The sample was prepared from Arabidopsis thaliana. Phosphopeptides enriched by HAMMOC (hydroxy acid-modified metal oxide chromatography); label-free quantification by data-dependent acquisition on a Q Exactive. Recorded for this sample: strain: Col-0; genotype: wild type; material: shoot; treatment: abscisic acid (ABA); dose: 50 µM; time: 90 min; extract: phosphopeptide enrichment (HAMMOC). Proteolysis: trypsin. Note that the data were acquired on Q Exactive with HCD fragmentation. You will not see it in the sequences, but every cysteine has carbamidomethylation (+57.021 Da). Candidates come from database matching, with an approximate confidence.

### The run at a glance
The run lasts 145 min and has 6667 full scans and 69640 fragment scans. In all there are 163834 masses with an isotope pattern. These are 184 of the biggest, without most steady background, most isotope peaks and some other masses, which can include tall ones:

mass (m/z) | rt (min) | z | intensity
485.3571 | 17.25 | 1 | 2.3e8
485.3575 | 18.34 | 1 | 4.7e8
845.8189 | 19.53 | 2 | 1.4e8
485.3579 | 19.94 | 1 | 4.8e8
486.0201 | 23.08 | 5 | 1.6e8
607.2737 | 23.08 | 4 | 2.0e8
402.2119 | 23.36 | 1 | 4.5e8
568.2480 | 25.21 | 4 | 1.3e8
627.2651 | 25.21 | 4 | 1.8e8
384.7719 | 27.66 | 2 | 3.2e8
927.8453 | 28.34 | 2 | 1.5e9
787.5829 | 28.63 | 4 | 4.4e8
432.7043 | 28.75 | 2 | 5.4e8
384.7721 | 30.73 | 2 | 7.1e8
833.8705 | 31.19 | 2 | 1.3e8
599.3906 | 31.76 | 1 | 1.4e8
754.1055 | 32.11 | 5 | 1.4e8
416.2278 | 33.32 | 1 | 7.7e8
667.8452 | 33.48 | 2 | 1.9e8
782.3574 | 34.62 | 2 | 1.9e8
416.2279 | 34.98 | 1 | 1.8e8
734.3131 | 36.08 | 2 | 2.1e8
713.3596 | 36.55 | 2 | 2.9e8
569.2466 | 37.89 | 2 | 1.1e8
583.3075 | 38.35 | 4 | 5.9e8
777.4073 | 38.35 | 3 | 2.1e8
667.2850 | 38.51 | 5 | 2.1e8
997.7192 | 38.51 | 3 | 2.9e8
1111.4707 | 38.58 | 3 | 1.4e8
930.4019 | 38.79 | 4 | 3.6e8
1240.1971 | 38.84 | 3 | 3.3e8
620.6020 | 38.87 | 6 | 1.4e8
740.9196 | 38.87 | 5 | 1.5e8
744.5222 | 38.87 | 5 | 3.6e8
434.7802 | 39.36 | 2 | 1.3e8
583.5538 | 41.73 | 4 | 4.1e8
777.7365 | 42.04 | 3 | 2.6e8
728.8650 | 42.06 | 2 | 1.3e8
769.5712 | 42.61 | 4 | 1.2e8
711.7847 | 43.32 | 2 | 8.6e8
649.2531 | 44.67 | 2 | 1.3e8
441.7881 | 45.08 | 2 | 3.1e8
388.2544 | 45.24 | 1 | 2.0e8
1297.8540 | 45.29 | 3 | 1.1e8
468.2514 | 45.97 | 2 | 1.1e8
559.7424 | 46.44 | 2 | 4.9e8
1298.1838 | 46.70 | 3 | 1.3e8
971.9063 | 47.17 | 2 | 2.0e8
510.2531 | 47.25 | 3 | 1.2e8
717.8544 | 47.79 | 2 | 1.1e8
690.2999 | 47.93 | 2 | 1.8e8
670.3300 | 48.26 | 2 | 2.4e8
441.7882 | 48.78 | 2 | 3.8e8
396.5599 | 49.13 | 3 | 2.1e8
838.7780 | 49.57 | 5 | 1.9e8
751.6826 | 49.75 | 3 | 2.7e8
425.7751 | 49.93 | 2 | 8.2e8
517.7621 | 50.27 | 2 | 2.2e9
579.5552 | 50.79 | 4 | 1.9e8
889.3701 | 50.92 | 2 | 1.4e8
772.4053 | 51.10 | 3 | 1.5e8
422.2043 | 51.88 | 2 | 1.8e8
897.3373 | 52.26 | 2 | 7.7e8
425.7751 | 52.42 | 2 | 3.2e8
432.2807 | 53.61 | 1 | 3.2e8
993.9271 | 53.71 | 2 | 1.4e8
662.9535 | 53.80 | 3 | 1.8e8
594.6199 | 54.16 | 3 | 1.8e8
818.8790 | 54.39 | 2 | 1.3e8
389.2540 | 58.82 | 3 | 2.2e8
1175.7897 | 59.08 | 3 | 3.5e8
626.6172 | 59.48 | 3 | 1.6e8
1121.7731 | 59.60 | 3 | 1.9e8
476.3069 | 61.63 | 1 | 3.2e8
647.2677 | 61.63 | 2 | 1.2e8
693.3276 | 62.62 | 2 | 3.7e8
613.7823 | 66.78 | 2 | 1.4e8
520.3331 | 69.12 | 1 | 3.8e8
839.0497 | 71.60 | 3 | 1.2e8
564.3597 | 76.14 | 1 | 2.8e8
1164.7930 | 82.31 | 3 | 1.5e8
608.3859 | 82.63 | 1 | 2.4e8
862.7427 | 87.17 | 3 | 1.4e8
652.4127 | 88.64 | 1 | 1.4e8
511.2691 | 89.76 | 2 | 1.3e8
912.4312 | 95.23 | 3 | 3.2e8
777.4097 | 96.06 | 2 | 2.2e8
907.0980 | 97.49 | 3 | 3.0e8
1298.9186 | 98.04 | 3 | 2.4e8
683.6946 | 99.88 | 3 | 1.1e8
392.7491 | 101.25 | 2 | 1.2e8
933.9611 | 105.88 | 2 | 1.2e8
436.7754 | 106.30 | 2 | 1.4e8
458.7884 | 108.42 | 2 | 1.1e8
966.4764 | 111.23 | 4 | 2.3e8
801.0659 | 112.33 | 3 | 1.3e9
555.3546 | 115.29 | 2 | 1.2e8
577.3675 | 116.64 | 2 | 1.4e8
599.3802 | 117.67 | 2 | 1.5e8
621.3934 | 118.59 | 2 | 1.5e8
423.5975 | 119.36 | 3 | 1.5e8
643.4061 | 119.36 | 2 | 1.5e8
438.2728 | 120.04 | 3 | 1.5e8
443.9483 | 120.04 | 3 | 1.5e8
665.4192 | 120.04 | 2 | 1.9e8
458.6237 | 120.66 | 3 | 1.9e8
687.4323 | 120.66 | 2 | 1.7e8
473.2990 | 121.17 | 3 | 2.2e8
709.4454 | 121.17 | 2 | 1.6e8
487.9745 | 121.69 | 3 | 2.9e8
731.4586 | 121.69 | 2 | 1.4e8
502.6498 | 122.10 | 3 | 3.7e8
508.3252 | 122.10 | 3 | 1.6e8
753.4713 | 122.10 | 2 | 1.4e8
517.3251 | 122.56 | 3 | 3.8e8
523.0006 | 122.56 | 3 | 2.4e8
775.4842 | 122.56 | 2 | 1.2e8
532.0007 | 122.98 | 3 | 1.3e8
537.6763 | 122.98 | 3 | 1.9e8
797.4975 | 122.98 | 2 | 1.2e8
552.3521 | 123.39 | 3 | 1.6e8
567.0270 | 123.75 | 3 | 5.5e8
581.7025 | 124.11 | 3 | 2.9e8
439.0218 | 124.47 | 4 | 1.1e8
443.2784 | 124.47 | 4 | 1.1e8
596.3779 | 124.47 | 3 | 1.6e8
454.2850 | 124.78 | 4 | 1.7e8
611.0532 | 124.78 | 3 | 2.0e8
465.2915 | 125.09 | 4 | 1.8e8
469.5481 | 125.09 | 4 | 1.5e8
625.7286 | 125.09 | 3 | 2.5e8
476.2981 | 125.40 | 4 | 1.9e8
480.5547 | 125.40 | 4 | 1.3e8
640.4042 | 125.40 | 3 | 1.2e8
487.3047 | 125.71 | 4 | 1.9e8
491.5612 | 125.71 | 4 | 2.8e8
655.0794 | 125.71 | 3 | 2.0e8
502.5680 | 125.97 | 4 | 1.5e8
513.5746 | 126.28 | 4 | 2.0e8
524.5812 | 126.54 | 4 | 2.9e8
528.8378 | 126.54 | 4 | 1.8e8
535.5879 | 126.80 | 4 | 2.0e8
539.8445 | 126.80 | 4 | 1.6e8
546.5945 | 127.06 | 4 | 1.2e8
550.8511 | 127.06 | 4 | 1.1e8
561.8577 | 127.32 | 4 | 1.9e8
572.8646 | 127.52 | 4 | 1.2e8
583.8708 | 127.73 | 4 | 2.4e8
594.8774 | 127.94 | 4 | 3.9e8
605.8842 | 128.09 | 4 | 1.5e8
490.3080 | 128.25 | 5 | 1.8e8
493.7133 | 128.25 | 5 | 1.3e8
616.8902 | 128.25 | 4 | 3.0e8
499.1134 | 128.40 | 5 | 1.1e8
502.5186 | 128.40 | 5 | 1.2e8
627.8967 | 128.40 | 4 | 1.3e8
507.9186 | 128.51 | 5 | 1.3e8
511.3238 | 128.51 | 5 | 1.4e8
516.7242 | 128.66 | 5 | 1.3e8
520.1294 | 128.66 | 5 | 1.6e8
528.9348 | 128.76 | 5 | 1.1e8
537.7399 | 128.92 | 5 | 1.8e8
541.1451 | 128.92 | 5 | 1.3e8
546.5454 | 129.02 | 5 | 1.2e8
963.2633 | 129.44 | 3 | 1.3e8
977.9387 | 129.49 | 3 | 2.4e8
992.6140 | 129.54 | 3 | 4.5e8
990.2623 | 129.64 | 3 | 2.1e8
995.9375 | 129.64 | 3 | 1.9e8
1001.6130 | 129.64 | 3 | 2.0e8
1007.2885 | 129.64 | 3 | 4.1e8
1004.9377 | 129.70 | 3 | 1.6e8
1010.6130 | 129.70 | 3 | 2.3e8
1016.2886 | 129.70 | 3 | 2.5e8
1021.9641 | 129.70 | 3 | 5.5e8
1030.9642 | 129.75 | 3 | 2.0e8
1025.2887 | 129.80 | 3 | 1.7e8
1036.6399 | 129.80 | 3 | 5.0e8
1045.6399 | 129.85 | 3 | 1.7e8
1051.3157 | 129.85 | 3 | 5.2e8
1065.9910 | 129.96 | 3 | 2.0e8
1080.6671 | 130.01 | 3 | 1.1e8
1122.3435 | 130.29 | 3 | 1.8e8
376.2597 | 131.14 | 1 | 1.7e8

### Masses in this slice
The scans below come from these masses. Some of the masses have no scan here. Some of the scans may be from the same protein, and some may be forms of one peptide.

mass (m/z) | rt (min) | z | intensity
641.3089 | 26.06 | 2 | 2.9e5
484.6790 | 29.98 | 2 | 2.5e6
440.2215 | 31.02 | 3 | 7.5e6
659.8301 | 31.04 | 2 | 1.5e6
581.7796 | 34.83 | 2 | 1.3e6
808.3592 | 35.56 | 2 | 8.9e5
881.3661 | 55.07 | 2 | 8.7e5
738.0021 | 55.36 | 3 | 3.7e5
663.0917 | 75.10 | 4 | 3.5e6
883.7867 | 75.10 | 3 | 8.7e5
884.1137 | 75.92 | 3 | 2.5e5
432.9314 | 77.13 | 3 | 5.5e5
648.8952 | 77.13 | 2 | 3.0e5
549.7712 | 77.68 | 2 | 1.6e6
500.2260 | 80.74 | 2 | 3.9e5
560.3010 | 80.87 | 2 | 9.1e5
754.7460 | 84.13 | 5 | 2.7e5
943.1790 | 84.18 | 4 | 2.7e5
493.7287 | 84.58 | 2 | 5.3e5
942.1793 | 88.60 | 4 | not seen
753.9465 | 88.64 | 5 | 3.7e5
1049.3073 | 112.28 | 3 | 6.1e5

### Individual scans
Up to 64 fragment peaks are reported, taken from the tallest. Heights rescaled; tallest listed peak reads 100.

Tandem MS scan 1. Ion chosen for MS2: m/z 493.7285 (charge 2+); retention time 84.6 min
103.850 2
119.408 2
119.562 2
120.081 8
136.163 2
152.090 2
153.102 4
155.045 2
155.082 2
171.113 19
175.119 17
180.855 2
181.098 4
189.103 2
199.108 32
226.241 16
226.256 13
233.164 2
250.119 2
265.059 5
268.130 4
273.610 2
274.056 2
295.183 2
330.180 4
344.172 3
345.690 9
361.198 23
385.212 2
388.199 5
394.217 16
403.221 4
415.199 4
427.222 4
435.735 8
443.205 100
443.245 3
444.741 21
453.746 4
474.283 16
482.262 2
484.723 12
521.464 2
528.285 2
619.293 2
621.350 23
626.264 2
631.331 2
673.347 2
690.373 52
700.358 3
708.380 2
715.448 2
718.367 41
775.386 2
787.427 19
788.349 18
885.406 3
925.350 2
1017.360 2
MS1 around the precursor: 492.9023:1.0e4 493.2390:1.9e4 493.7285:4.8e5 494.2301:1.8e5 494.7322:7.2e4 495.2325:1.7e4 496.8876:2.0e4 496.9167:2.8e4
Top candidate: TPS[Phospho]FLWR, probability 99%
Source protein: E3 ubiquitin-protein ligase ATL31 (ATL31, Q8LGA5) (or a close relative)
Annotation: immonium F (120.081) | a2 (171.113) | y1 (175.119) | b2-H2O (181.098) | b2 (199.108) | internal PS[Phospho] (265.059) | b3-H3PO4 (268.130) | y2-NH3 (344.172) | y5-H3PO4 2+ (345.690) | y2 (361.198) | y6-H3PO4 2+ (394.217) | b4-H3PO4 (415.199) | y6 2+ (443.205) | p-H3PO4 2+ (444.741) | y3 (474.283) | p-H2O 2+ (484.723) | b5-H3PO4 (528.285) | y4 (621.350) | b5 (626.264) | y5-H3PO4 (690.373) | y6-H3PO4 (787.427) | y5 (788.349) | y6 (885.406)

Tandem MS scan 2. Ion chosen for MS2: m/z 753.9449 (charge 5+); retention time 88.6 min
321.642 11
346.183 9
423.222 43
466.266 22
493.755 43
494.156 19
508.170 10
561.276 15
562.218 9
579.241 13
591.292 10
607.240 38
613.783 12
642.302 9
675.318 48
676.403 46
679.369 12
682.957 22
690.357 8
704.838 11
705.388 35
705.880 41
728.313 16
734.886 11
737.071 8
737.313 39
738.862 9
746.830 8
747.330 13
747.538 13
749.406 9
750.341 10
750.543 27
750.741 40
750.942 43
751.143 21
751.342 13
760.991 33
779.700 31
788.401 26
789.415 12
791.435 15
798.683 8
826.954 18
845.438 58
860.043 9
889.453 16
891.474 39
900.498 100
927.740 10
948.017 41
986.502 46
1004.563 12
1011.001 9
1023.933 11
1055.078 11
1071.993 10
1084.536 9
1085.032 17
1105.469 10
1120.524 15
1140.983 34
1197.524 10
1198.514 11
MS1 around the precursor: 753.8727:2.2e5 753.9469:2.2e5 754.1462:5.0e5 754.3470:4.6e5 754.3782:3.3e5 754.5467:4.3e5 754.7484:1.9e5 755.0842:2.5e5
Top candidate: HGYFHVVNNDYTHWEM[Oxidation]YAIGGSANPTINSQGNR, probability 90%
Source protein: Putative pectate lyase 14 (At4g13210, Q9SVQ6) (or a close relative)
Annotation: b5 2+ (321.642) | y3 (346.183) | y9 2+ (493.755) | y5 (561.276) | y6 (675.318) | b16 3+ (682.957) | b17 3+ (737.313) | p-H2O 5+ (750.341) | p-NH3 5+ (750.543) | p-NH3 5+ iso1 (750.741) | p-NH3 5+ iso2 (750.942) | p-NH3 5+ iso3 (751.143) | b18 3+ (760.991) | y7 (788.401) | b19 3+ (798.683) | y8 (889.453) | y9 (986.502) | b16 2+ (1023.933) | b17 2+ (1105.469) | b18 2+ (1140.983) | b19 2+ (1197.524)

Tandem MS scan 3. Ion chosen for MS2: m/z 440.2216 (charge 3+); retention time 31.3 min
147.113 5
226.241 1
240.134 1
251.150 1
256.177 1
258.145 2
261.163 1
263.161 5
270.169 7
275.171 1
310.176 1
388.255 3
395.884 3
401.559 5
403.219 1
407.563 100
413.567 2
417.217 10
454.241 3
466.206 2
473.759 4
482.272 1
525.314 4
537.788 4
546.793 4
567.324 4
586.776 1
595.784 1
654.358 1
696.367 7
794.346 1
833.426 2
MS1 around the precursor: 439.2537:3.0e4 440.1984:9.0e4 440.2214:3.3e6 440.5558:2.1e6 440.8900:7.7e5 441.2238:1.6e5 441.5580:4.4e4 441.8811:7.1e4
Top candidate: RVES[Phospho]LEHLQK, probability 99%
Source protein: Basic leucine zipper 63 (BZIP63, B9DGI8)
Annotation: y1 (147.113) | internal HL (251.150) | b2 (256.177) | y2-NH3 (258.145) | y4 2+ (263.161) | y2 (275.171) | y3 (388.255) | p-H3PO4 3+ (407.563) | b7-H3PO4 2+ (417.217) | b4-H3PO4 (454.241) | b7 2+ (466.206) | b8-H3PO4 2+ (473.759) | y4 (525.314) | b9-H3PO4 2+ (537.788) | b5-H3PO4 (567.324) | b9 2+ (586.776) | y5 (654.358) | b6-H3PO4 (696.367) | b6 (794.346) | b7-H3PO4 (833.426)

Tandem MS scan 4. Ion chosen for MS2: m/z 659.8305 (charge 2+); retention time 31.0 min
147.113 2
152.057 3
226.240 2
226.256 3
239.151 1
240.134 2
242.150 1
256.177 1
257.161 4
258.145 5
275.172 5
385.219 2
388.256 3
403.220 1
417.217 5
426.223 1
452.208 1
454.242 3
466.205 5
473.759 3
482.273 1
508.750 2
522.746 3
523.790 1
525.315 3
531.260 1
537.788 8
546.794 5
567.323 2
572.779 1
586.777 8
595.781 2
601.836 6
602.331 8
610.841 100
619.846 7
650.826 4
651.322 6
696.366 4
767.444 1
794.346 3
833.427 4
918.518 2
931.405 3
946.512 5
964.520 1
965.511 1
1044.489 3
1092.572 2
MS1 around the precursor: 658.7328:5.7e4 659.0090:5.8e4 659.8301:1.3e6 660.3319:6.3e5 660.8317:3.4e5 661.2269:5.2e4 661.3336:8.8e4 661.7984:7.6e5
Same neutral mass as scan 3, at another charge and at about the same time. Recurring here: that scan's b2, b6, b7 2+, b9 2+, y1, y2, y3 and y4.
Top candidate: RVES[Phospho]LEHLQK, probability 99%
Source protein: Basic leucine zipper 63 (BZIP63, B9DGI8)
Annotation: y1 (147.113) | b2-NH3 (239.151) | internal LQ (242.150) | b2 (256.177) | y2-H2O (257.161) | y2-NH3 (258.145) | y2 (275.172) | b3 (385.219) | y3 (388.256) | b7-H3PO4 2+ (417.217) | b4-H3PO4 (454.242) | b7 2+ (466.205) | b8-H3PO4 2+ (473.759) | b8 2+ (522.746) | y4 (525.315) | b9-H3PO4 2+ (537.788) | b5-H3PO4 (567.323) | y9-H2O 2+ (572.779) | b9 2+ (586.777) | p-H3PO4 2+ (610.841) | p-H2O 2+ (650.826) | p-NH3 2+ (651.322) | b6-H3PO4 (696.366) | y6 (767.444) | b6 (794.346) | b7-H3PO4 (833.427) | b7 (931.405) | b8-H3PO4 (946.512) | y8-H3PO4 (965.511) | b8 (1044.489)

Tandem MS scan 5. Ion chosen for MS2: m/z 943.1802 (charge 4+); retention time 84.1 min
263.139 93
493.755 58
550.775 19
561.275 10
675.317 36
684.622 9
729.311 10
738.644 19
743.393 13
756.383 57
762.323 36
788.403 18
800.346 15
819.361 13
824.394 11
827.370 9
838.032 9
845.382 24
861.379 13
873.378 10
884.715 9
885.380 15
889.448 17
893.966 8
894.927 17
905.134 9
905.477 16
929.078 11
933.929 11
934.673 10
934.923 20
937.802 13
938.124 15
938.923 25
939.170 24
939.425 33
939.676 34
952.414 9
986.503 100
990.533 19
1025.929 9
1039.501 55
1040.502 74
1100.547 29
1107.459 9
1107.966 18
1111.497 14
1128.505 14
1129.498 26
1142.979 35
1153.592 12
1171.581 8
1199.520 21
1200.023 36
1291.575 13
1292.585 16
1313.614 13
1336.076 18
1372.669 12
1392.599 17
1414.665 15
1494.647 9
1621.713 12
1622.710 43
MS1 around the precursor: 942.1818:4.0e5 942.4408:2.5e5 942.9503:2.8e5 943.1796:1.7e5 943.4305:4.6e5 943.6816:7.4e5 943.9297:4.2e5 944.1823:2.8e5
Top candidate: HGYFHVVNNDYTHW[Trp->Kynurenin]EM[Oxidation]YAIGGSANPTINSQGNR, probability 30%; other, probability 70%
Source protein: Putative pectate lyase 14 (At4g13210, Q9SVQ6) (or a close relative), if the peptide is right
Annotation: y9 2+ (493.755) | y10 2+ (550.775) | y5 (561.275) | y6 (675.317) | b17 3+ (738.644) | b18 3+ (762.323) | y7 (788.403) | b21 3+ (838.032) | y8 (889.448) | p-NH3 4+ (938.923) | p-NH3 4+ iso1 (939.170) | y25 3+ (939.425) | b15 2+ (952.414) | y9 (986.503) | b16 2+ (1025.929) | y10 (1100.547) | b17 2+ (1107.459) | b17 2+ iso1 (1107.966) | b18 2+ (1142.979) | y11 (1171.581) | b19 2+ (1199.520) | b19 2+ iso1 (1200.023) | y14 (1372.669) | b24 2+ (1392.599)

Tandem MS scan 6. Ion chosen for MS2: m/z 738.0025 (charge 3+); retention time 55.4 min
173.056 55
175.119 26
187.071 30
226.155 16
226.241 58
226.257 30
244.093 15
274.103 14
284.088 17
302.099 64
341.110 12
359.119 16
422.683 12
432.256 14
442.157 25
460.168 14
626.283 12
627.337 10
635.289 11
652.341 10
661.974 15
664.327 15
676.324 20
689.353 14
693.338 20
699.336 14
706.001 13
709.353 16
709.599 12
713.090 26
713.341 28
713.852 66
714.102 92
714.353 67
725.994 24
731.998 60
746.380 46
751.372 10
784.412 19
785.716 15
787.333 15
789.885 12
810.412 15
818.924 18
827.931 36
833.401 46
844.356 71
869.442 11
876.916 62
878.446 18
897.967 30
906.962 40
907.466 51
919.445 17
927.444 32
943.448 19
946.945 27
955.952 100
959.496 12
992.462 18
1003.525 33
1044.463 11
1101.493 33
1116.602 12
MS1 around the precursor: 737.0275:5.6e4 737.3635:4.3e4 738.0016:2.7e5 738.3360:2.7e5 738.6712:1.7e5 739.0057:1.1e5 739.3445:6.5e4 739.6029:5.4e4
Top candidate: DGEGTSSVQHIGTVGSTS[Phospho]GSLR, probability 65%; DGEGTSSVQHIGTVGS[Phospho]TSGSLR, probability 20%; DGEGTSSVQHIGTVGST[Phospho]SGSLR, probability 10%
These differ only in where the modification sits.
Source protein: E3 ubiquitin-protein ligase ATL31 (ATL31, Q8LGA5)
Annotation for the first candidate: b2 (173.056) | y1 (175.119) | internal GE (187.071) | internal GEG (244.093) | a3 (274.103) | b3-H2O (284.088) | b3 (302.099) | b4-H2O (341.110) | b4 (359.119) | y8 2+ (422.683) | y4 (432.256) | b5-H2O (442.157) | b5 (460.168) | b13-H2O 2+ (626.283) | y13-H3PO4 2+ (627.337) | b13 2+ (635.289) | y13 2+ (676.324) | y7-H3PO4 (689.353) | p-H2O 3+ (731.998) | y8-H3PO4 (746.380) | y16-H3PO4 2+ (784.412) | y7 (787.333) | y15 2+ (789.885) | y17-H3PO4 2+ (827.931) | y16 2+ (833.401) | y8 (844.356) | y17 2+ (876.916) | y18-H3PO4 2+ (878.446) | y19-H3PO4 2+ (906.962) | y19-H3PO4 2+ iso1 (907.466) | y18 2+ (927.444) | y19-H2O 2+ (946.945) | y19 2+ (955.952) | y11-H3PO4 (1003.525) | y10 (1044.463) | y11 (1101.493) | y12-H3PO4 (1116.602)

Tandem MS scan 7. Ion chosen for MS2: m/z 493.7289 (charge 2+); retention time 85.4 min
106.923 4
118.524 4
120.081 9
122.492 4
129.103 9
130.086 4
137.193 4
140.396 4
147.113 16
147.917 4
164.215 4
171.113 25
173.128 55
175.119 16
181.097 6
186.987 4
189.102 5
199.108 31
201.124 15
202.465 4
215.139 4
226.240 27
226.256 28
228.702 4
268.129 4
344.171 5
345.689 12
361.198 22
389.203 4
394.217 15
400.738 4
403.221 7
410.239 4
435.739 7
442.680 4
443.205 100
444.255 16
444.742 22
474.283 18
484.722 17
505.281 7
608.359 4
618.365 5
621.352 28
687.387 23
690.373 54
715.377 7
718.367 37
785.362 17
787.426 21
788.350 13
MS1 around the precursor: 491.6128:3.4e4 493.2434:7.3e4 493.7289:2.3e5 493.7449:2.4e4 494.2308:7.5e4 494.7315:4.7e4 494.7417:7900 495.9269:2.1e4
Same precursor as scan 1. The peaks in common include that scan's b2, y1, y2, y3, y4, y5 and y6 2+.
Top candidate: TPS[Phospho]FLWR, probability 99%
Source protein: E3 ubiquitin-protein ligase ATL31 (ATL31, Q8LGA5) (or a close relative)
Annotation: immonium F (120.081) | a2 (171.113) | y1 (175.119) | b2-H2O (181.097) | b2 (199.108) | b3-H3PO4 (268.129) | y2-NH3 (344.171) | y5-H3PO4 2+ (345.689) | y2 (361.198) | y6-H3PO4 2+ (394.217) | y6 2+ (443.205) | p-H3PO4 2+ (444.742) | y3 (474.283) | p-H2O 2+ (484.722) | y4 (621.352) | y5-H3PO4 (690.373) | y6-H3PO4 (787.426) | y5 (788.350)

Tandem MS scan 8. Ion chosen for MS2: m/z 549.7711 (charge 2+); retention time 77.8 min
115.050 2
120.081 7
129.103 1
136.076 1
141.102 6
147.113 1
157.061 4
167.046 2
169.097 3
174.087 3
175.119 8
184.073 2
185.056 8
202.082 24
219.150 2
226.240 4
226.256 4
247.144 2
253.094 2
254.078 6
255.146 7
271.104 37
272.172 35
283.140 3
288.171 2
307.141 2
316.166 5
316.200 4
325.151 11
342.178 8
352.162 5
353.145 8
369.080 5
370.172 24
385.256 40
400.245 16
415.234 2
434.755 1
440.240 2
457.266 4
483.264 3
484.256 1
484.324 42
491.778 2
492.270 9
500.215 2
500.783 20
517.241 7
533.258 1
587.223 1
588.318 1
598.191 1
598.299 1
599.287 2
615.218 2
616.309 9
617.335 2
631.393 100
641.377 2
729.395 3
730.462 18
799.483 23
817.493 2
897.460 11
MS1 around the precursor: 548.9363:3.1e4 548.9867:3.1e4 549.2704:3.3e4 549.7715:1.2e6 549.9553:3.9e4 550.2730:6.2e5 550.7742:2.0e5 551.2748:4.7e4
Top candidate: SNS[Phospho]VFVLPR, probability 99%
Source protein: E3 ubiquitin-protein ligase ATL31 (ATL31, Q8LGA5)
Annotation: immonium F (120.081) | a2 (174.087) | y1 (175.119) | b2-H2O (184.073) | b2-NH3 (185.056) | b2 (202.082) | internal VF-CO (219.150) | internal VF (247.144) | y2-NH3 (255.146) | b3-H3PO4 (271.104) | y2 (272.172) | y5 2+ (316.200) | b3 (369.080) | b4-H3PO4 (370.172) | y3 (385.256) | y7-H3PO4 2+ (400.245) | y8-H3PO4 2+ (457.266) | y4 (484.324) | p-H3PO4 2+ (500.783) | b5-H3PO4 (517.241) | a5 (587.223) | b5-NH3 (598.191) | b5 (615.218) | b6-H3PO4 (616.309) | y5 (631.393) | b7-H3PO4 (729.395) | y6 (730.462) | y7-H3PO4 (799.483) | y7 (897.460)

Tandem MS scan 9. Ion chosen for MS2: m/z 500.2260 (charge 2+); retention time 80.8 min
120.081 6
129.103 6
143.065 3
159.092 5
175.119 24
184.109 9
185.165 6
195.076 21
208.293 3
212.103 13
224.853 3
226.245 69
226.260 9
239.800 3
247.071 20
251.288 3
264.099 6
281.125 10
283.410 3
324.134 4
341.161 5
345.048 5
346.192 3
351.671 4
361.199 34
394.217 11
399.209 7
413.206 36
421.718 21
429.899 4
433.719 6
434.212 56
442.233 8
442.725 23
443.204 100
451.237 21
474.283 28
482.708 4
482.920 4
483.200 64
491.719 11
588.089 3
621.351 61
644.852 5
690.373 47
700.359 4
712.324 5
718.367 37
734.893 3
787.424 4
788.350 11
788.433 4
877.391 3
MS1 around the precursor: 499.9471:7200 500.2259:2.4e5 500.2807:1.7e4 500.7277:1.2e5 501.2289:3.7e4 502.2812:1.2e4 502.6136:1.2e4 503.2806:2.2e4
Top candidate: NPS[Phospho]FLWR, probability 99%
Source protein: E3 ubiquitin-protein ligase ATL31 (ATL31, Q8LGA5)
Annotation: immonium F (120.081) | immonium W (159.092) | y1 (175.119) | a2 (184.109) | b2-NH3 (195.076) | b2 (212.103) | b3-H3PO4 (281.125) | y2 (361.199) | y6-H3PO4 2+ (394.217) | y6 2+ (443.204) | p-H3PO4 2+ (451.237) | y3 (474.283) | p-NH3 2+ (491.719) | y4 (621.351) | y5-H3PO4 (690.373) | y6-H3PO4 (787.424) | y5 (788.350)

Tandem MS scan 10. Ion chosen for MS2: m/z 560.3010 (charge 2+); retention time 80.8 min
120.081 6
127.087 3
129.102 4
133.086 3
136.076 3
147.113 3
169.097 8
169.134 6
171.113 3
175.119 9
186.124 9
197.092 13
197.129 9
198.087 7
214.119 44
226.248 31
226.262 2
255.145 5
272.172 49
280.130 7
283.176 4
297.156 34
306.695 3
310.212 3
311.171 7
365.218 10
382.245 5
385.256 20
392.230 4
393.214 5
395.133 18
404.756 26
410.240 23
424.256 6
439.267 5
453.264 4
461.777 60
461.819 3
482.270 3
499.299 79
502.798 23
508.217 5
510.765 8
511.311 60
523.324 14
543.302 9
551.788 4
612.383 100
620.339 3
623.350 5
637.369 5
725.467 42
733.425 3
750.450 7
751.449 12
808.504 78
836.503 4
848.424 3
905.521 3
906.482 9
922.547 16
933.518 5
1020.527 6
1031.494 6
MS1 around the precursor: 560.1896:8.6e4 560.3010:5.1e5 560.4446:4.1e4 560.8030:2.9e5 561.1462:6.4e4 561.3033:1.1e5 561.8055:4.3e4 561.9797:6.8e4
Top candidate: VNT[Phospho]LLNLPR, probability 99%
Source protein: Probable protein phosphatase 2C 33 (PPC6-1, Q9M8R7)
Annotation: y1 (175.119) | a2 (186.124) | b2-NH3 (197.092) | b2 (214.119) | y2-NH3 (255.145) | y2 (272.172) | b3-H3PO4 (297.156) | y5 2+ (306.695) | y3 (385.256) | b3 (395.133) | y7-H3PO4 2+ (404.756) | b4-H3PO4 (410.240) | y8-H3PO4 2+ (461.777) | y4-NH3 (482.270) | y4 (499.299) | b4 (508.217) | y8 2+ (510.765) | p-H3PO4 2+ (511.311) | b5-H3PO4 (523.324) | p-NH3 2+ (551.788) | y5 (612.383) | b6-H3PO4 (637.369) | y6 (725.467) | b7-H3PO4 (750.450) | y7-H3PO4 (808.504) | b7 (848.424) | y7 (906.482) | y8-H3PO4 (922.547) | y8 (1020.527)

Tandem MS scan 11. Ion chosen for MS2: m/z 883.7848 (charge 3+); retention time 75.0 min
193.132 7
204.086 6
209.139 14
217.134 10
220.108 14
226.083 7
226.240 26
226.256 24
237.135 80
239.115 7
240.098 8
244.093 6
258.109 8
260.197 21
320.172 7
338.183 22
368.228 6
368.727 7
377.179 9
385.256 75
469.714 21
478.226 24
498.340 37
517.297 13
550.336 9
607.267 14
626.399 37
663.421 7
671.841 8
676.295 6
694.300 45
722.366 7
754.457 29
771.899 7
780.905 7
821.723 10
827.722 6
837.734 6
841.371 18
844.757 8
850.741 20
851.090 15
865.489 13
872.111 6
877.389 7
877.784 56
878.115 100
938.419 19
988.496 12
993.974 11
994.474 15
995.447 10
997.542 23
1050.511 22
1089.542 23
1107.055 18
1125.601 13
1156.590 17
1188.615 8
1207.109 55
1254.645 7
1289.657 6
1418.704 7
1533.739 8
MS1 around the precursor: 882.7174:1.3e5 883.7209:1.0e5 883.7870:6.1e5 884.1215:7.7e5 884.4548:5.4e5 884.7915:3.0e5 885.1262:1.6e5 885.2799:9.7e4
Top candidate: VHTVLISTQHDETVTNDEIAADLK, probability 99%
Source protein: S-adenosylmethionine synthase 4 (METK4, Q9LUT2) (or a close relative)
Annotation: a2 (209.139) | b2 (237.135) | internal HT (239.115) | internal AAD (258.109) | y2 (260.197) | b3-H2O (320.172) | b3 (338.183) | y5 (517.297) | b5 (550.336) | b6 (663.421) | b12-H2O 2+ (671.841) | b13-H2O 2+ (722.366) | b14-H2O 2+ (771.899) | b14 2+ (780.905) | p-H2O 3+ (877.784) | p-NH3 3+ (878.115) | y9 (988.496) | y18 2+ (993.974) | y18 2+ iso1 (994.474) | y19 2+ (1050.511) | y10 (1089.542) | y20 2+ (1107.055) | y21 2+ (1156.590) | y11 (1188.615) | y22 2+ (1207.109) | y12 (1289.657) | y13 (1418.704) | y14 (1533.739)

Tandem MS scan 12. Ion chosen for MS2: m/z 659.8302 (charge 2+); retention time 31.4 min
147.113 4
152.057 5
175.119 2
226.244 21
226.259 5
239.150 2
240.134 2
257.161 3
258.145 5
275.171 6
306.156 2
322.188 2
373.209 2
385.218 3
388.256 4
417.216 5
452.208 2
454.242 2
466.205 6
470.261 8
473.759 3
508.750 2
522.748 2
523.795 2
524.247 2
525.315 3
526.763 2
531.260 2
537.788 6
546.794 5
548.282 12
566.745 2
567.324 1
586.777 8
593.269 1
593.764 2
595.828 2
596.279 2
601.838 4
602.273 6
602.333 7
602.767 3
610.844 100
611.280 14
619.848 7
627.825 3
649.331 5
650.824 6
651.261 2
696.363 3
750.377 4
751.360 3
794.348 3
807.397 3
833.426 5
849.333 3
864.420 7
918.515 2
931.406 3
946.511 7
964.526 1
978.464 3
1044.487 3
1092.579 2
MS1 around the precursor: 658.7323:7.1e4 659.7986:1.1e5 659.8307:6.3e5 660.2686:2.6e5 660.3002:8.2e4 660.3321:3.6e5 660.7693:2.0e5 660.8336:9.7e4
The same precursor as scan 4 and at about the same time. The peaks in common include scan 4's b7 2+, b8, b8 2+, b9 2+, y1, y2, y3 and y4.
Top candidate: RVES[Phospho]LEHLQK, probability 99%
Source protein: Basic leucine zipper 63 (BZIP63, B9DGI8)
Annotation: y1 (147.113) | b2-NH3 (239.150) | y2-H2O (257.161) | y2-NH3 (258.145) | y2 (275.171) | b3 (385.218) | y3 (388.256) | b7-H3PO4 2+ (417.216) | b4-H3PO4 (454.242) | b7 2+ (466.205) | b8-H3PO4 2+ (473.759) | b8 2+ (522.748) | y4 (525.315) | b9-H3PO4 2+ (537.788) | b5-H3PO4 (567.324) | b9 2+ (586.777) | p-H3PO4 2+ (610.844) | p-H2O 2+ (650.824) | b6-H3PO4 (696.363) | b6 (794.348) | b7-H3PO4 (833.426) | b7 (931.406) | b8-H3PO4 (946.511) | b8 (1044.487)

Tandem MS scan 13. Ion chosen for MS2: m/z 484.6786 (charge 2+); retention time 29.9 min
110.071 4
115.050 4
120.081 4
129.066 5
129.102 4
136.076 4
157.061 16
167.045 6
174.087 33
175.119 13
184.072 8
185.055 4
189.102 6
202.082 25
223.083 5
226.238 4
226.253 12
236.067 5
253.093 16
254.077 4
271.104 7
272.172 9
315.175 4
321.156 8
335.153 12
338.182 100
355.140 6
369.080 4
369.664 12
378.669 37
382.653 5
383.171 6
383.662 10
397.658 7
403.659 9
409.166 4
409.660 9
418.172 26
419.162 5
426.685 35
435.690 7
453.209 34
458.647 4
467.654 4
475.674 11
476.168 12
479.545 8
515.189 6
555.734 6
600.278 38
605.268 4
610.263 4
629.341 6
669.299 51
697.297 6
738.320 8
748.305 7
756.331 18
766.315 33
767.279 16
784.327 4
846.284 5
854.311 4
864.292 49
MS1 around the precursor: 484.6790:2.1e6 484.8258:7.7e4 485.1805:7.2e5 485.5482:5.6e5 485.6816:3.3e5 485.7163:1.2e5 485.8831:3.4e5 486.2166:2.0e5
Top candidate: NSS[Phospho]FDYR, probability 95%
Source protein: Probable protein phosphatase 2C 33 (PPC6-1, Q9M8R7)
Annotation: immonium F (120.081) | immonium Y (136.076) | a2 (174.087) | y1 (175.119) | b2-H2O (184.072) | b2-NH3 (185.055) | b2 (202.082) | b3-H3PO4 (271.104) | y2-NH3 (321.156) | y5-H3PO4 2+ (335.153) | y2 (338.182) | b3 (369.080) | y6-H3PO4 2+ (378.669) | b4-H3PO4 (418.172) | p-H3PO4 2+ (435.690) | y3 (453.209) | p-H2O 2+ (475.674) | p-NH3 2+ (476.168) | y4 (600.278) | y5-H3PO4 (669.299) | y6-H3PO4 (756.331) | y5 (767.279) | y6 (854.311)

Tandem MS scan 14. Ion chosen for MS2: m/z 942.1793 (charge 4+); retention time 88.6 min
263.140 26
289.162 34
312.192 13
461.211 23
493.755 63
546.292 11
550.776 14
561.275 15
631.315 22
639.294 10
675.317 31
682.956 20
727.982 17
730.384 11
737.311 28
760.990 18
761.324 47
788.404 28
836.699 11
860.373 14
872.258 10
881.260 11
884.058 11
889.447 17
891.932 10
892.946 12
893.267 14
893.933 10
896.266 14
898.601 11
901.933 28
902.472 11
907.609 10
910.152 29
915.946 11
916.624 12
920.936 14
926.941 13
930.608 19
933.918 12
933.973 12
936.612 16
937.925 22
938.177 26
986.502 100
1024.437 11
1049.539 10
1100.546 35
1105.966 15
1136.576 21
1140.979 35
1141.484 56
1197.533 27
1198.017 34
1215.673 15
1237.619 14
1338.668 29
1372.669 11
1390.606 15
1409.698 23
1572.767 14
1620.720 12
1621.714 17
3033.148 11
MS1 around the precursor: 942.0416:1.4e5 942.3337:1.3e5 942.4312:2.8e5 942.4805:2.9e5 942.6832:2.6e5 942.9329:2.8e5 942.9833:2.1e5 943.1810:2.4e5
The same neutral mass as scan 2, at another charge and at about the same time. Shared peaks include scan 2's b18 3+, b19 2+, y5, y6, y7, y8, y9 and y9 2+.
Top candidate: HGYFHVVNNDYTHWEM[Oxidation]YAIGGSANPTINSQGNR, probability 90%
Source protein: Putative pectate lyase 14 (At4g13210, Q9SVQ6) (or a close relative)
Annotation: y2 (289.162) | internal PTI (312.192) | y9 2+ (493.755) | y10 2+ (550.776) | y5 (561.275) | y6 (675.317) | b16 3+ (682.956) | b17 3+ (737.311) | b18 3+ (760.990) | b18 3+ iso1 (761.324) | y7 (788.404) | b21 3+ (836.699) | y8 (889.447) | p-NH3 4+ (937.925) | p-NH3 4+ iso1 (938.177) | y9 (986.502) | y10 (1100.546) | b18 2+ (1140.979) | b18 2+ iso1 (1141.484) | b19 2+ (1197.533) | y14 (1372.669) | b24 2+ (1390.606)

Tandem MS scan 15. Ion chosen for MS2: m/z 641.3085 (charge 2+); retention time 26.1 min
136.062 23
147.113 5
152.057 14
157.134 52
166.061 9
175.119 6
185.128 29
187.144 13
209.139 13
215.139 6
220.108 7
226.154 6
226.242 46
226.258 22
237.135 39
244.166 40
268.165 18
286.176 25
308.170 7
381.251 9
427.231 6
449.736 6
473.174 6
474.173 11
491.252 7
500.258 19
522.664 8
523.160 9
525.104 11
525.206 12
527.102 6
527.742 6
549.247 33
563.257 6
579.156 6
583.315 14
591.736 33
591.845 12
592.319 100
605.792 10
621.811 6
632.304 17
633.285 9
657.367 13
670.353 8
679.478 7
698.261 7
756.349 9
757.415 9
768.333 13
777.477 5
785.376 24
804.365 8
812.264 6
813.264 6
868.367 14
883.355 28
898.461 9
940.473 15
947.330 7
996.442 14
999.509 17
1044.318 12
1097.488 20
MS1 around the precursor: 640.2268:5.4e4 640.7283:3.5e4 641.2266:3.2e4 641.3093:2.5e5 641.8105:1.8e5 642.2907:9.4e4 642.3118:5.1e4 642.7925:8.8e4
Top candidate: ALTIDKDNS[Phospho]PK, probability 99%
Source protein: 3-hydroxyisobutyryl-CoA hydrolase-like protein 5 (At1g06550, Q9SHJ8)
Annotation: y1 (147.113) | a2 (157.134) | b2 (185.128) | internal LT-CO (187.144) | internal LT (215.139) | y2-H2O (226.154) | y2 (244.166) | b3-H2O (268.165) | b3 (286.176) | b4-H2O (381.251) | y4-H3PO4 (427.231) | y8-H3PO4 2+ (449.736) | y9-H3PO4 2+ (500.258) | y4 (525.206) | y9 2+ (549.247) | p-H3PO4 2+ (592.319) | y10 2+ (605.792) | p-H2O 2+ (632.304) | y6-H3PO4 (670.353) | b7 (757.415) | y6 (768.333) | y7-H3PO4 (785.376) | y7 (883.355) | y8-H3PO4 (898.461) | b9-H3PO4 (940.473) | y8 (996.442) | y9-H3PO4 (999.509) | y9 (1097.488)

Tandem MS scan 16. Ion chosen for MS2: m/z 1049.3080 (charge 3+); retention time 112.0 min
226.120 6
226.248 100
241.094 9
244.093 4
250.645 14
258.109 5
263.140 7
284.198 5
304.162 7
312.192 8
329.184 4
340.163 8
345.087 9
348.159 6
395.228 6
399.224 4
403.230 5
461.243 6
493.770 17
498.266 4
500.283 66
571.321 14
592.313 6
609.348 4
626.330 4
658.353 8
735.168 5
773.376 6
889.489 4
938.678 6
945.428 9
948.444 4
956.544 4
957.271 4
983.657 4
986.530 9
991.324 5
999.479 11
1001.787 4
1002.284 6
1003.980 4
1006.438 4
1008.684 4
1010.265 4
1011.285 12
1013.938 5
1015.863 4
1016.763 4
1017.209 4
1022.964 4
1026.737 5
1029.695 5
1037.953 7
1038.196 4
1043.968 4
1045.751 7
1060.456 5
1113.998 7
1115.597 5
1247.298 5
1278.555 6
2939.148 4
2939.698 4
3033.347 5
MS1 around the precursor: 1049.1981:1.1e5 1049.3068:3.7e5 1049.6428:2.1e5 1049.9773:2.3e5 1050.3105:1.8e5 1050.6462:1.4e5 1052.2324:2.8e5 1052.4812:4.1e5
Top candidate: unidentified

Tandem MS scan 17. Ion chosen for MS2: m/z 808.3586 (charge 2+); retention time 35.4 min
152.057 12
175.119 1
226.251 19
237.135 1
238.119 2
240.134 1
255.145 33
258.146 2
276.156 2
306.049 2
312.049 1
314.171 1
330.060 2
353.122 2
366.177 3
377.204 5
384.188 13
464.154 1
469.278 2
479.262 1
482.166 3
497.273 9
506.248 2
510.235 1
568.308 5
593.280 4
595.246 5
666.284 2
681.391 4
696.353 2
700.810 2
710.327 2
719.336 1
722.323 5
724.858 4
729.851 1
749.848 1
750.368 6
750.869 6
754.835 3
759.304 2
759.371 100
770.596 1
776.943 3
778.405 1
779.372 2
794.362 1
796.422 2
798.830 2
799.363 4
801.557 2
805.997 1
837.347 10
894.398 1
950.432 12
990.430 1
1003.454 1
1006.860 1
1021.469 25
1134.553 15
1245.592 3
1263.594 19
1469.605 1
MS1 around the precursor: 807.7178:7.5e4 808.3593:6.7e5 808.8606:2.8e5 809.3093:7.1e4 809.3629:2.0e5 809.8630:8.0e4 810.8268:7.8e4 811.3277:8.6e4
Top candidate: S[Phospho]GKEIALDESETEK, probability 99%
Source protein: Probable protein phosphatase 2C 33 (PPC6-1, Q9M8R7)
Annotation: b3-H3PO4 (255.145) | y2-H2O (258.146) | y2 (276.156) | internal EIA (314.171) | b3 (353.122) | y3 (377.204) | b4-H3PO4 (384.188) | b4-H2O (464.154) | b4 (482.166) | b5-H3PO4 (497.273) | y4 (506.248) | b6-H3PO4 (568.308) | y5 (593.280) | b5 (595.246) | b6 (666.284) | b7-H3PO4 (681.391) | y12 2+ (696.353) | y6 (722.323) | y13 2+ (724.858) | p-H3PO4 2+ (759.371) | b7 (779.372) | b8-H3PO4 (796.422) | p-H2O 2+ (799.363) | y7 (837.347) | b8 (894.398) | y8 (950.432) | y9-H2O (1003.454) | y9 (1021.469) | y10 (1134.553) | y11-H2O (1245.592) | y11 (1263.594) | b13 (1469.605)

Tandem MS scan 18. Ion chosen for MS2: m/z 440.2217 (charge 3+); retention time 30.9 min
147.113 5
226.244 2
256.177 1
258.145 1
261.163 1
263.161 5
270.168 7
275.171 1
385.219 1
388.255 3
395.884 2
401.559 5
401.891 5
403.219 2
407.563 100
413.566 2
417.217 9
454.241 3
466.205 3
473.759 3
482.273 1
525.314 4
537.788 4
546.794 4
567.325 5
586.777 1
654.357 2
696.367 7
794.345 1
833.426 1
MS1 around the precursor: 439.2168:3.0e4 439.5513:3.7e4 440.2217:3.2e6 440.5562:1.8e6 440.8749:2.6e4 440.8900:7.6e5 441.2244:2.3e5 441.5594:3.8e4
The same precursor as scan 3 and at about the same time. Shared peaks include that scan's b7 2+, b9 2+, y1, y2, y3, y4, y4 2+ and y5.
Top candidate: RVES[Phospho]LEHLQK, probability 99%
Source protein: Basic leucine zipper 63 (BZIP63, B9DGI8)
Annotation: y1 (147.113) | b2 (256.177) | y2-NH3 (258.145) | y4 2+ (263.161) | y2 (275.171) | b3 (385.219) | y3 (388.255) | p-H3PO4 3+ (407.563) | b7-H3PO4 2+ (417.217) | b4-H3PO4 (454.241) | b7 2+ (466.205) | b8-H3PO4 2+ (473.759) | y4 (525.314) | b9-H3PO4 2+ (537.788) | b5-H3PO4 (567.325) | b9 2+ (586.777) | y5 (654.357) | b6-H3PO4 (696.367) | b6 (794.345) | b7-H3PO4 (833.426)

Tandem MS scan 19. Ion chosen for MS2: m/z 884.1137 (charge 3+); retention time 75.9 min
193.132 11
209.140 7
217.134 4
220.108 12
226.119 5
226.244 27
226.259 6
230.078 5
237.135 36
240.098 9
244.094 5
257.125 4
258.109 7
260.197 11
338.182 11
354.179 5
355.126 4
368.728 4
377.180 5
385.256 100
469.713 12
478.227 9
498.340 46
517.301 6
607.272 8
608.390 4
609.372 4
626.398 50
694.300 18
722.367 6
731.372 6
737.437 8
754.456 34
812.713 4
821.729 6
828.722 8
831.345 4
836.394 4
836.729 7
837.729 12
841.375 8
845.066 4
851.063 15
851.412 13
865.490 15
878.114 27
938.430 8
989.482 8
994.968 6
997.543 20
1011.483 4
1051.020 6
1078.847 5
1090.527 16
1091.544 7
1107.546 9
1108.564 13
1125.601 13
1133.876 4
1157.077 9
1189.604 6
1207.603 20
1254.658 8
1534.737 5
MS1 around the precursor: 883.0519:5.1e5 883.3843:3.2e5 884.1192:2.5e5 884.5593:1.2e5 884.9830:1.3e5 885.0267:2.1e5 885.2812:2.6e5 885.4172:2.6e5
Against scan 11, the neutral mass is about 0.99 Da heavier. Recurring here: that scan's b2, b3, y2 and y5. Moved by the same mass, divided by the ion's charge: scan 11's y9 to 989.482, y10 to 1090.527, y11 to 1189.604, y14 to 1534.737, y19 2+ to 1051.020.
Top candidate: VHTVLISTQHDETVTN[Deamidated]DEIAADLK, probability 85%; other, probability 15%
Source protein: S-adenosylmethionine synthase 4 (METK4, Q9LUT2) (or a close relative)
Annotation: a2 (209.140) | b2 (237.135) | internal AAD (258.109) | y2 (260.197) | b3 (338.182) | y5 (517.301) | b13-H2O 2+ (722.367) | b13 2+ (731.372) | y15 2+ (836.394) | p-H2O 3+ (878.114) | y9 (989.482) | y19 2+ (1051.020) | y10 (1090.527) | y20 2+ (1107.546) | y21 2+ (1157.077) | y11 (1189.604) | y22 2+ (1207.603) | y14 (1534.737)

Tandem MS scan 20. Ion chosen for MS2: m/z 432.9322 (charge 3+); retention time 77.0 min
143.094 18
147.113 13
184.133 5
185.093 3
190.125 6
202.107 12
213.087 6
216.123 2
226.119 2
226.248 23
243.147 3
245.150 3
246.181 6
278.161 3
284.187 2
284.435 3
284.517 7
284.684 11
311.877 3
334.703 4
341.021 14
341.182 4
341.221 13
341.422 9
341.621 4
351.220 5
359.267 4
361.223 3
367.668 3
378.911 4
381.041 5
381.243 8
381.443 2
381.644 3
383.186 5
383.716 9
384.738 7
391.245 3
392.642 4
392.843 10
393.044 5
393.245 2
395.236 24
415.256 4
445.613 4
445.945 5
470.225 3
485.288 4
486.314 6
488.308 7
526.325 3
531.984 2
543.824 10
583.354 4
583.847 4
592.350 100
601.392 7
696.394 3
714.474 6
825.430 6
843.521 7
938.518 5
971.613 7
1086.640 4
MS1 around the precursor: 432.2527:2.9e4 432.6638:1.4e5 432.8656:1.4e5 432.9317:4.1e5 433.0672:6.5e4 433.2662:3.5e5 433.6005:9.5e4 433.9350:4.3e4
Top candidate: IPDKEILEIVK, probability 99%
Source protein: S-adenosylmethionine synthase 4 (METK4, Q9LUT2)
Annotation: y1 (147.113) | y2 (246.181) | internal PDK (341.182) | y3 (359.267) | y10 3+ (395.236) | internal PDKE (470.225) | y8 2+ (486.314) | y4 (488.308) | y9 2+ (543.824) | y10 2+ (592.350) | y5 (601.392) | b6 (696.394) | y6 (714.474) | y7 (843.521) | b8 (938.518) | y8 (971.613) | y9 (1086.640)

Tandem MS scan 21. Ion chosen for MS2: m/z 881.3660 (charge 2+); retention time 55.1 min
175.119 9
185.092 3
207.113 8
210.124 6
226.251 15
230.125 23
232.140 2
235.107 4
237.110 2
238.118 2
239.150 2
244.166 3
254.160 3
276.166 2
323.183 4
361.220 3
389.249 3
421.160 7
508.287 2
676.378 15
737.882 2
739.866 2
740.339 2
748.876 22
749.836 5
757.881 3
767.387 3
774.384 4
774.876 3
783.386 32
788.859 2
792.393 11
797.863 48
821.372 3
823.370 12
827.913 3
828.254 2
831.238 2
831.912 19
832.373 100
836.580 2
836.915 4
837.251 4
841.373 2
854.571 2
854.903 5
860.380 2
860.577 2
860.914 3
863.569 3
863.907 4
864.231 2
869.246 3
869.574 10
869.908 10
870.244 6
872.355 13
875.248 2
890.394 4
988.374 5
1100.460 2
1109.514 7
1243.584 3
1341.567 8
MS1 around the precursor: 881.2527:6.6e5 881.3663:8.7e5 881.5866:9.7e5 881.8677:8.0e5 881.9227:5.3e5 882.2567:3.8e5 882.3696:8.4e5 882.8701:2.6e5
Top candidate: S[Phospho]PRPGSPCS[Phospho]PAFSVR, probability 99%
Source protein: Probable protein phosphatase 2C 33 (PPC6-1, Q9M8R7)
Annotation: y1 (175.119) | internal SP (185.092) | internal FS-CO (207.113) | internal FS (235.107) | internal PR (254.160) | b3-H3PO4 (323.183) | y3 (361.220) | b3 (421.160) | y4 (508.287) | y6 (676.378) | y13-H2O 2+ (740.339) | y14-H3PO4 2+ (748.876) | y14-H2O 2+ (788.859) | y14 2+ (797.863) | b8-H3PO4 (821.372) | p-H3PO4 2+ (832.373) | p-H2O 2+ (872.355) | b9-H3PO4 (988.374) | y9 (1100.460) | y12-H3PO4 (1243.584) | y12 (1341.567)

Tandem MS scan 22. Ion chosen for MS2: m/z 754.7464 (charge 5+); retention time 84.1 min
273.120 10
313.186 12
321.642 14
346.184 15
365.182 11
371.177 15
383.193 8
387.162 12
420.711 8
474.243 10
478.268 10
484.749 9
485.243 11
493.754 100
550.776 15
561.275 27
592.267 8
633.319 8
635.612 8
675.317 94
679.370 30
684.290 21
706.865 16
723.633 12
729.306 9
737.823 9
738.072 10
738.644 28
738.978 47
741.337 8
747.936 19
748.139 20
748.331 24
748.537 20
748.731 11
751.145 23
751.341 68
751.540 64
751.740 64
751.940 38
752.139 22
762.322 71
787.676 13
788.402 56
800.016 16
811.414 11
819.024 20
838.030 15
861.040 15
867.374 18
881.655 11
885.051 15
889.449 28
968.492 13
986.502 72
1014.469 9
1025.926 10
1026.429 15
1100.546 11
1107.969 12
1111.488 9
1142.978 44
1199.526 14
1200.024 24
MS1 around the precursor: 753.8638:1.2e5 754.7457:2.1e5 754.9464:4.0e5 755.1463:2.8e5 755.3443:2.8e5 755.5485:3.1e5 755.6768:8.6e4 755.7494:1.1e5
Relative to scan 2, this peptide measures about 4.01 Da heavier. Shared peaks include that scan's b5 2+, y3, y5, y6, y7, y8, y9 and y9 2+. Moved by the same mass, divided by the ion's charge: that scan's b16 2+ to 1025.926, b16 3+ to 684.290, b17 3+ to 738.644, b18 2+ to 1142.978, b18 3+ to 762.322.
Top candidate: HGYFHVVNNDYTHW[Trp->Kynurenin]EM[Oxidation]YAIGGSANPTINSQGNR, probability 80%; other, probability 20%
Source protein: Putative pectate lyase 14 (At4g13210, Q9SVQ6) (or a close relative), if the peptide is right
Annotation: internal SAN (273.120) | internal VVN (313.186) | b5 2+ (321.642) | y3 (346.184) | b6 2+ (371.177) | internal NSQG (387.162) | b7 2+ (420.711) | y4 (474.243) | y9-H2O 2+ (484.749) | y9-NH3 2+ (485.243) | y9 2+ (493.754) | y10 2+ (550.776) | y5 (561.275) | b10 2+ (592.267) | y6 (675.317) | b16 3+ (684.290) | b17 3+ (738.644) | b17 3+ iso1 (738.978) | p-H2O 5+ (751.145) | p-NH3 5+ (751.341) | p-NH3 5+ iso1 (751.540) | p-NH3 5+ iso2 (751.740) | p-NH3 5+ iso3 (751.940) | b18 3+ (762.322) | y7 (788.402) | b19 3+ (800.016) | b20 3+ (819.024) | b21 3+ (838.030) | y8 (889.449) | y9-H2O (968.492) | y9 (986.502) | b16 2+ (1025.926) | b16 2+ iso1 (1026.429) | y10 (1100.546) | b18 2+ (1142.978) | b19 2+ (1199.526) | b19 2+ iso1 (1200.024)

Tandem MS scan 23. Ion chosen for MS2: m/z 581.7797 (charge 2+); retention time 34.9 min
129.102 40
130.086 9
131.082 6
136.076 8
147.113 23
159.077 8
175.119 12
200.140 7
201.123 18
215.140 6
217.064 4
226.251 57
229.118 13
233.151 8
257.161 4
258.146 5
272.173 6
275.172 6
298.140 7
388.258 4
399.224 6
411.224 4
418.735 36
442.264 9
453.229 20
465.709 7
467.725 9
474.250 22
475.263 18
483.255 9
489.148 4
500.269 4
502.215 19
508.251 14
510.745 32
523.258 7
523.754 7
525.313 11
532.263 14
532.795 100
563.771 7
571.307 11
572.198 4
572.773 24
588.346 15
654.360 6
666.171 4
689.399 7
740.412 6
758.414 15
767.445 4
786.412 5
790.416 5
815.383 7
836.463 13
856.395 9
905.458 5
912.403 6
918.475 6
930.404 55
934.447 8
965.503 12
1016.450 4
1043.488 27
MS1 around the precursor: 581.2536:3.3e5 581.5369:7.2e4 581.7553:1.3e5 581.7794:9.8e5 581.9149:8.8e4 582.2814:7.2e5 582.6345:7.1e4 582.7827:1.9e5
Relative to scan 3, the neutral mass is about 156.10 Da lighter. Shared peaks include that scan's y1, y2, y3, y4 and y5.
Top candidate: VES[Phospho]LEHLQK, probability 99%
Source protein: Basic leucine zipper 63 (BZIP63, B9DGI8)
Annotation: y1-H2O (129.102) | y1-NH3 (130.086) | y1 (147.113) | a2 (201.123) | b2 (229.118) | y2-H2O (257.161) | y2-NH3 (258.146) | y2 (275.172) | b3-H3PO4 (298.140) | y3 (388.258) | b4-H3PO4 (411.224) | y7-H3PO4 2+ (418.735) | y7 2+ (467.725) | y8-H3PO4 2+ (483.255) | internal EHLQ (508.251) | y4 (525.313) | p-H3PO4 2+ (532.795) | p-H2O 2+ (572.773) | y5 (654.360) | y6 (767.445) | b7-H3PO4 (790.416) | y7-H3PO4 (836.463) | b8-H3PO4 (918.475) | y7 (934.447) | y8-H3PO4 (965.503) | b8 (1016.450)

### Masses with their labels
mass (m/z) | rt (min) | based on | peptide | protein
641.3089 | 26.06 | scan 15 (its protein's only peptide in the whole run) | ALTIDKDNS[Phospho]PK | At1g06550 (rests on one peptide)
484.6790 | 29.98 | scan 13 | NSS[Phospho]FDYR | PPC6-1
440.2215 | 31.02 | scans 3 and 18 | RVES[Phospho]LEHLQK | BZIP63
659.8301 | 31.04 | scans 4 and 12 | RVES[Phospho]LEHLQK | BZIP63
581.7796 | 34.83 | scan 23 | VES[Phospho]LEHLQK | BZIP63
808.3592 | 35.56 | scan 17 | S[Phospho]GKEIALDESETEK | PPC6-1
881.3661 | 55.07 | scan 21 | S[Phospho]PRPGSPCS[Phospho]PAFSVR | PPC6-1
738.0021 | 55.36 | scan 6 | DGEGTSSVQHIGTVGSTS[Phospho]GSLR (site uncertain) | ATL31
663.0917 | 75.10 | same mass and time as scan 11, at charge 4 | VHTVLISTQHDETVTNDEIAADLK | METK4 (or a close relative)
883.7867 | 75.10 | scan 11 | VHTVLISTQHDETVTNDEIAADLK | METK4 (or a close relative)
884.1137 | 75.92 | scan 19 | VHTVLISTQHDETVTN[Deamidated]DEIAADLK | METK4 (or a close relative)
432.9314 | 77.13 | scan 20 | IPDKEILEIVK | METK4
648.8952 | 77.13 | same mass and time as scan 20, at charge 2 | IPDKEILEIVK | METK4
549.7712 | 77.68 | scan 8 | SNS[Phospho]VFVLPR | ATL31
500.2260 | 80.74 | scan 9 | NPS[Phospho]FLWR | ATL31
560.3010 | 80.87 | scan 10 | VNT[Phospho]LLNLPR | PPC6-1
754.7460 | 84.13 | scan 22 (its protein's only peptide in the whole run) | HGYFHVVNNDYTHW[Trp->Kynurenin]EM[Oxidation]YAIGGSANPTINSQGNR (uncertain) | At4g13210 (or a close relative), if the peptide is right (rests on one peptide)
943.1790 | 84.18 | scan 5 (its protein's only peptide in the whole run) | HGYFHVVNNDYTHW[Trp->Kynurenin]EM[Oxidation]YAIGGSANPTINSQGNR (only a guess) | At4g13210 (or a close relative), if the peptide is right (rests on one peptide)
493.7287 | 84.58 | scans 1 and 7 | TPS[Phospho]FLWR | ATL31 (or a close relative)
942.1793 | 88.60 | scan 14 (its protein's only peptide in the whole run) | HGYFHVVNNDYTHWEM[Oxidation]YAIGGSANPTINSQGNR | At4g13210 (or a close relative) (rests on one peptide)
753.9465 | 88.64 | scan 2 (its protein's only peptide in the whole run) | HGYFHVVNNDYTHWEM[Oxidation]YAIGGSANPTINSQGNR | At4g13210 (or a close relative) (rests on one peptide)
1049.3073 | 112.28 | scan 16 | unassigned | -

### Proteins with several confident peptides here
- Scans 1, 6, 7, 8 and 9: 4 peptides of E3 ubiquitin-protein ligase ATL31 (ATL31, Q8LGA5). These scans cover residues 245-253, 278-284, 322-328 and 344-365 of its 368 residues. 1 of the peptides could also come from a close relative.
- Scans 3, 4, 12, 18 and 23: 2 peptides of Basic leucine zipper 63 (BZIP63, B9DGI8). These scans cover residues 297-306 of its 314 residues.
- Scans 10, 13, 17 and 21: 4 peptides of Probable protein phosphatase 2C 33 (PPC6-1, Q9M8R7). These scans cover residues 11-25, 38-44, 441-454 and 479-487 of its 492 residues.
- Scans 11, 19 and 20: 2 peptides of S-adenosylmethionine synthase 4 (METK4, Q9LUT2). These scans cover residues 188-211 and 328-338 of its 393 residues. 1 of the peptides could also come from a close relative.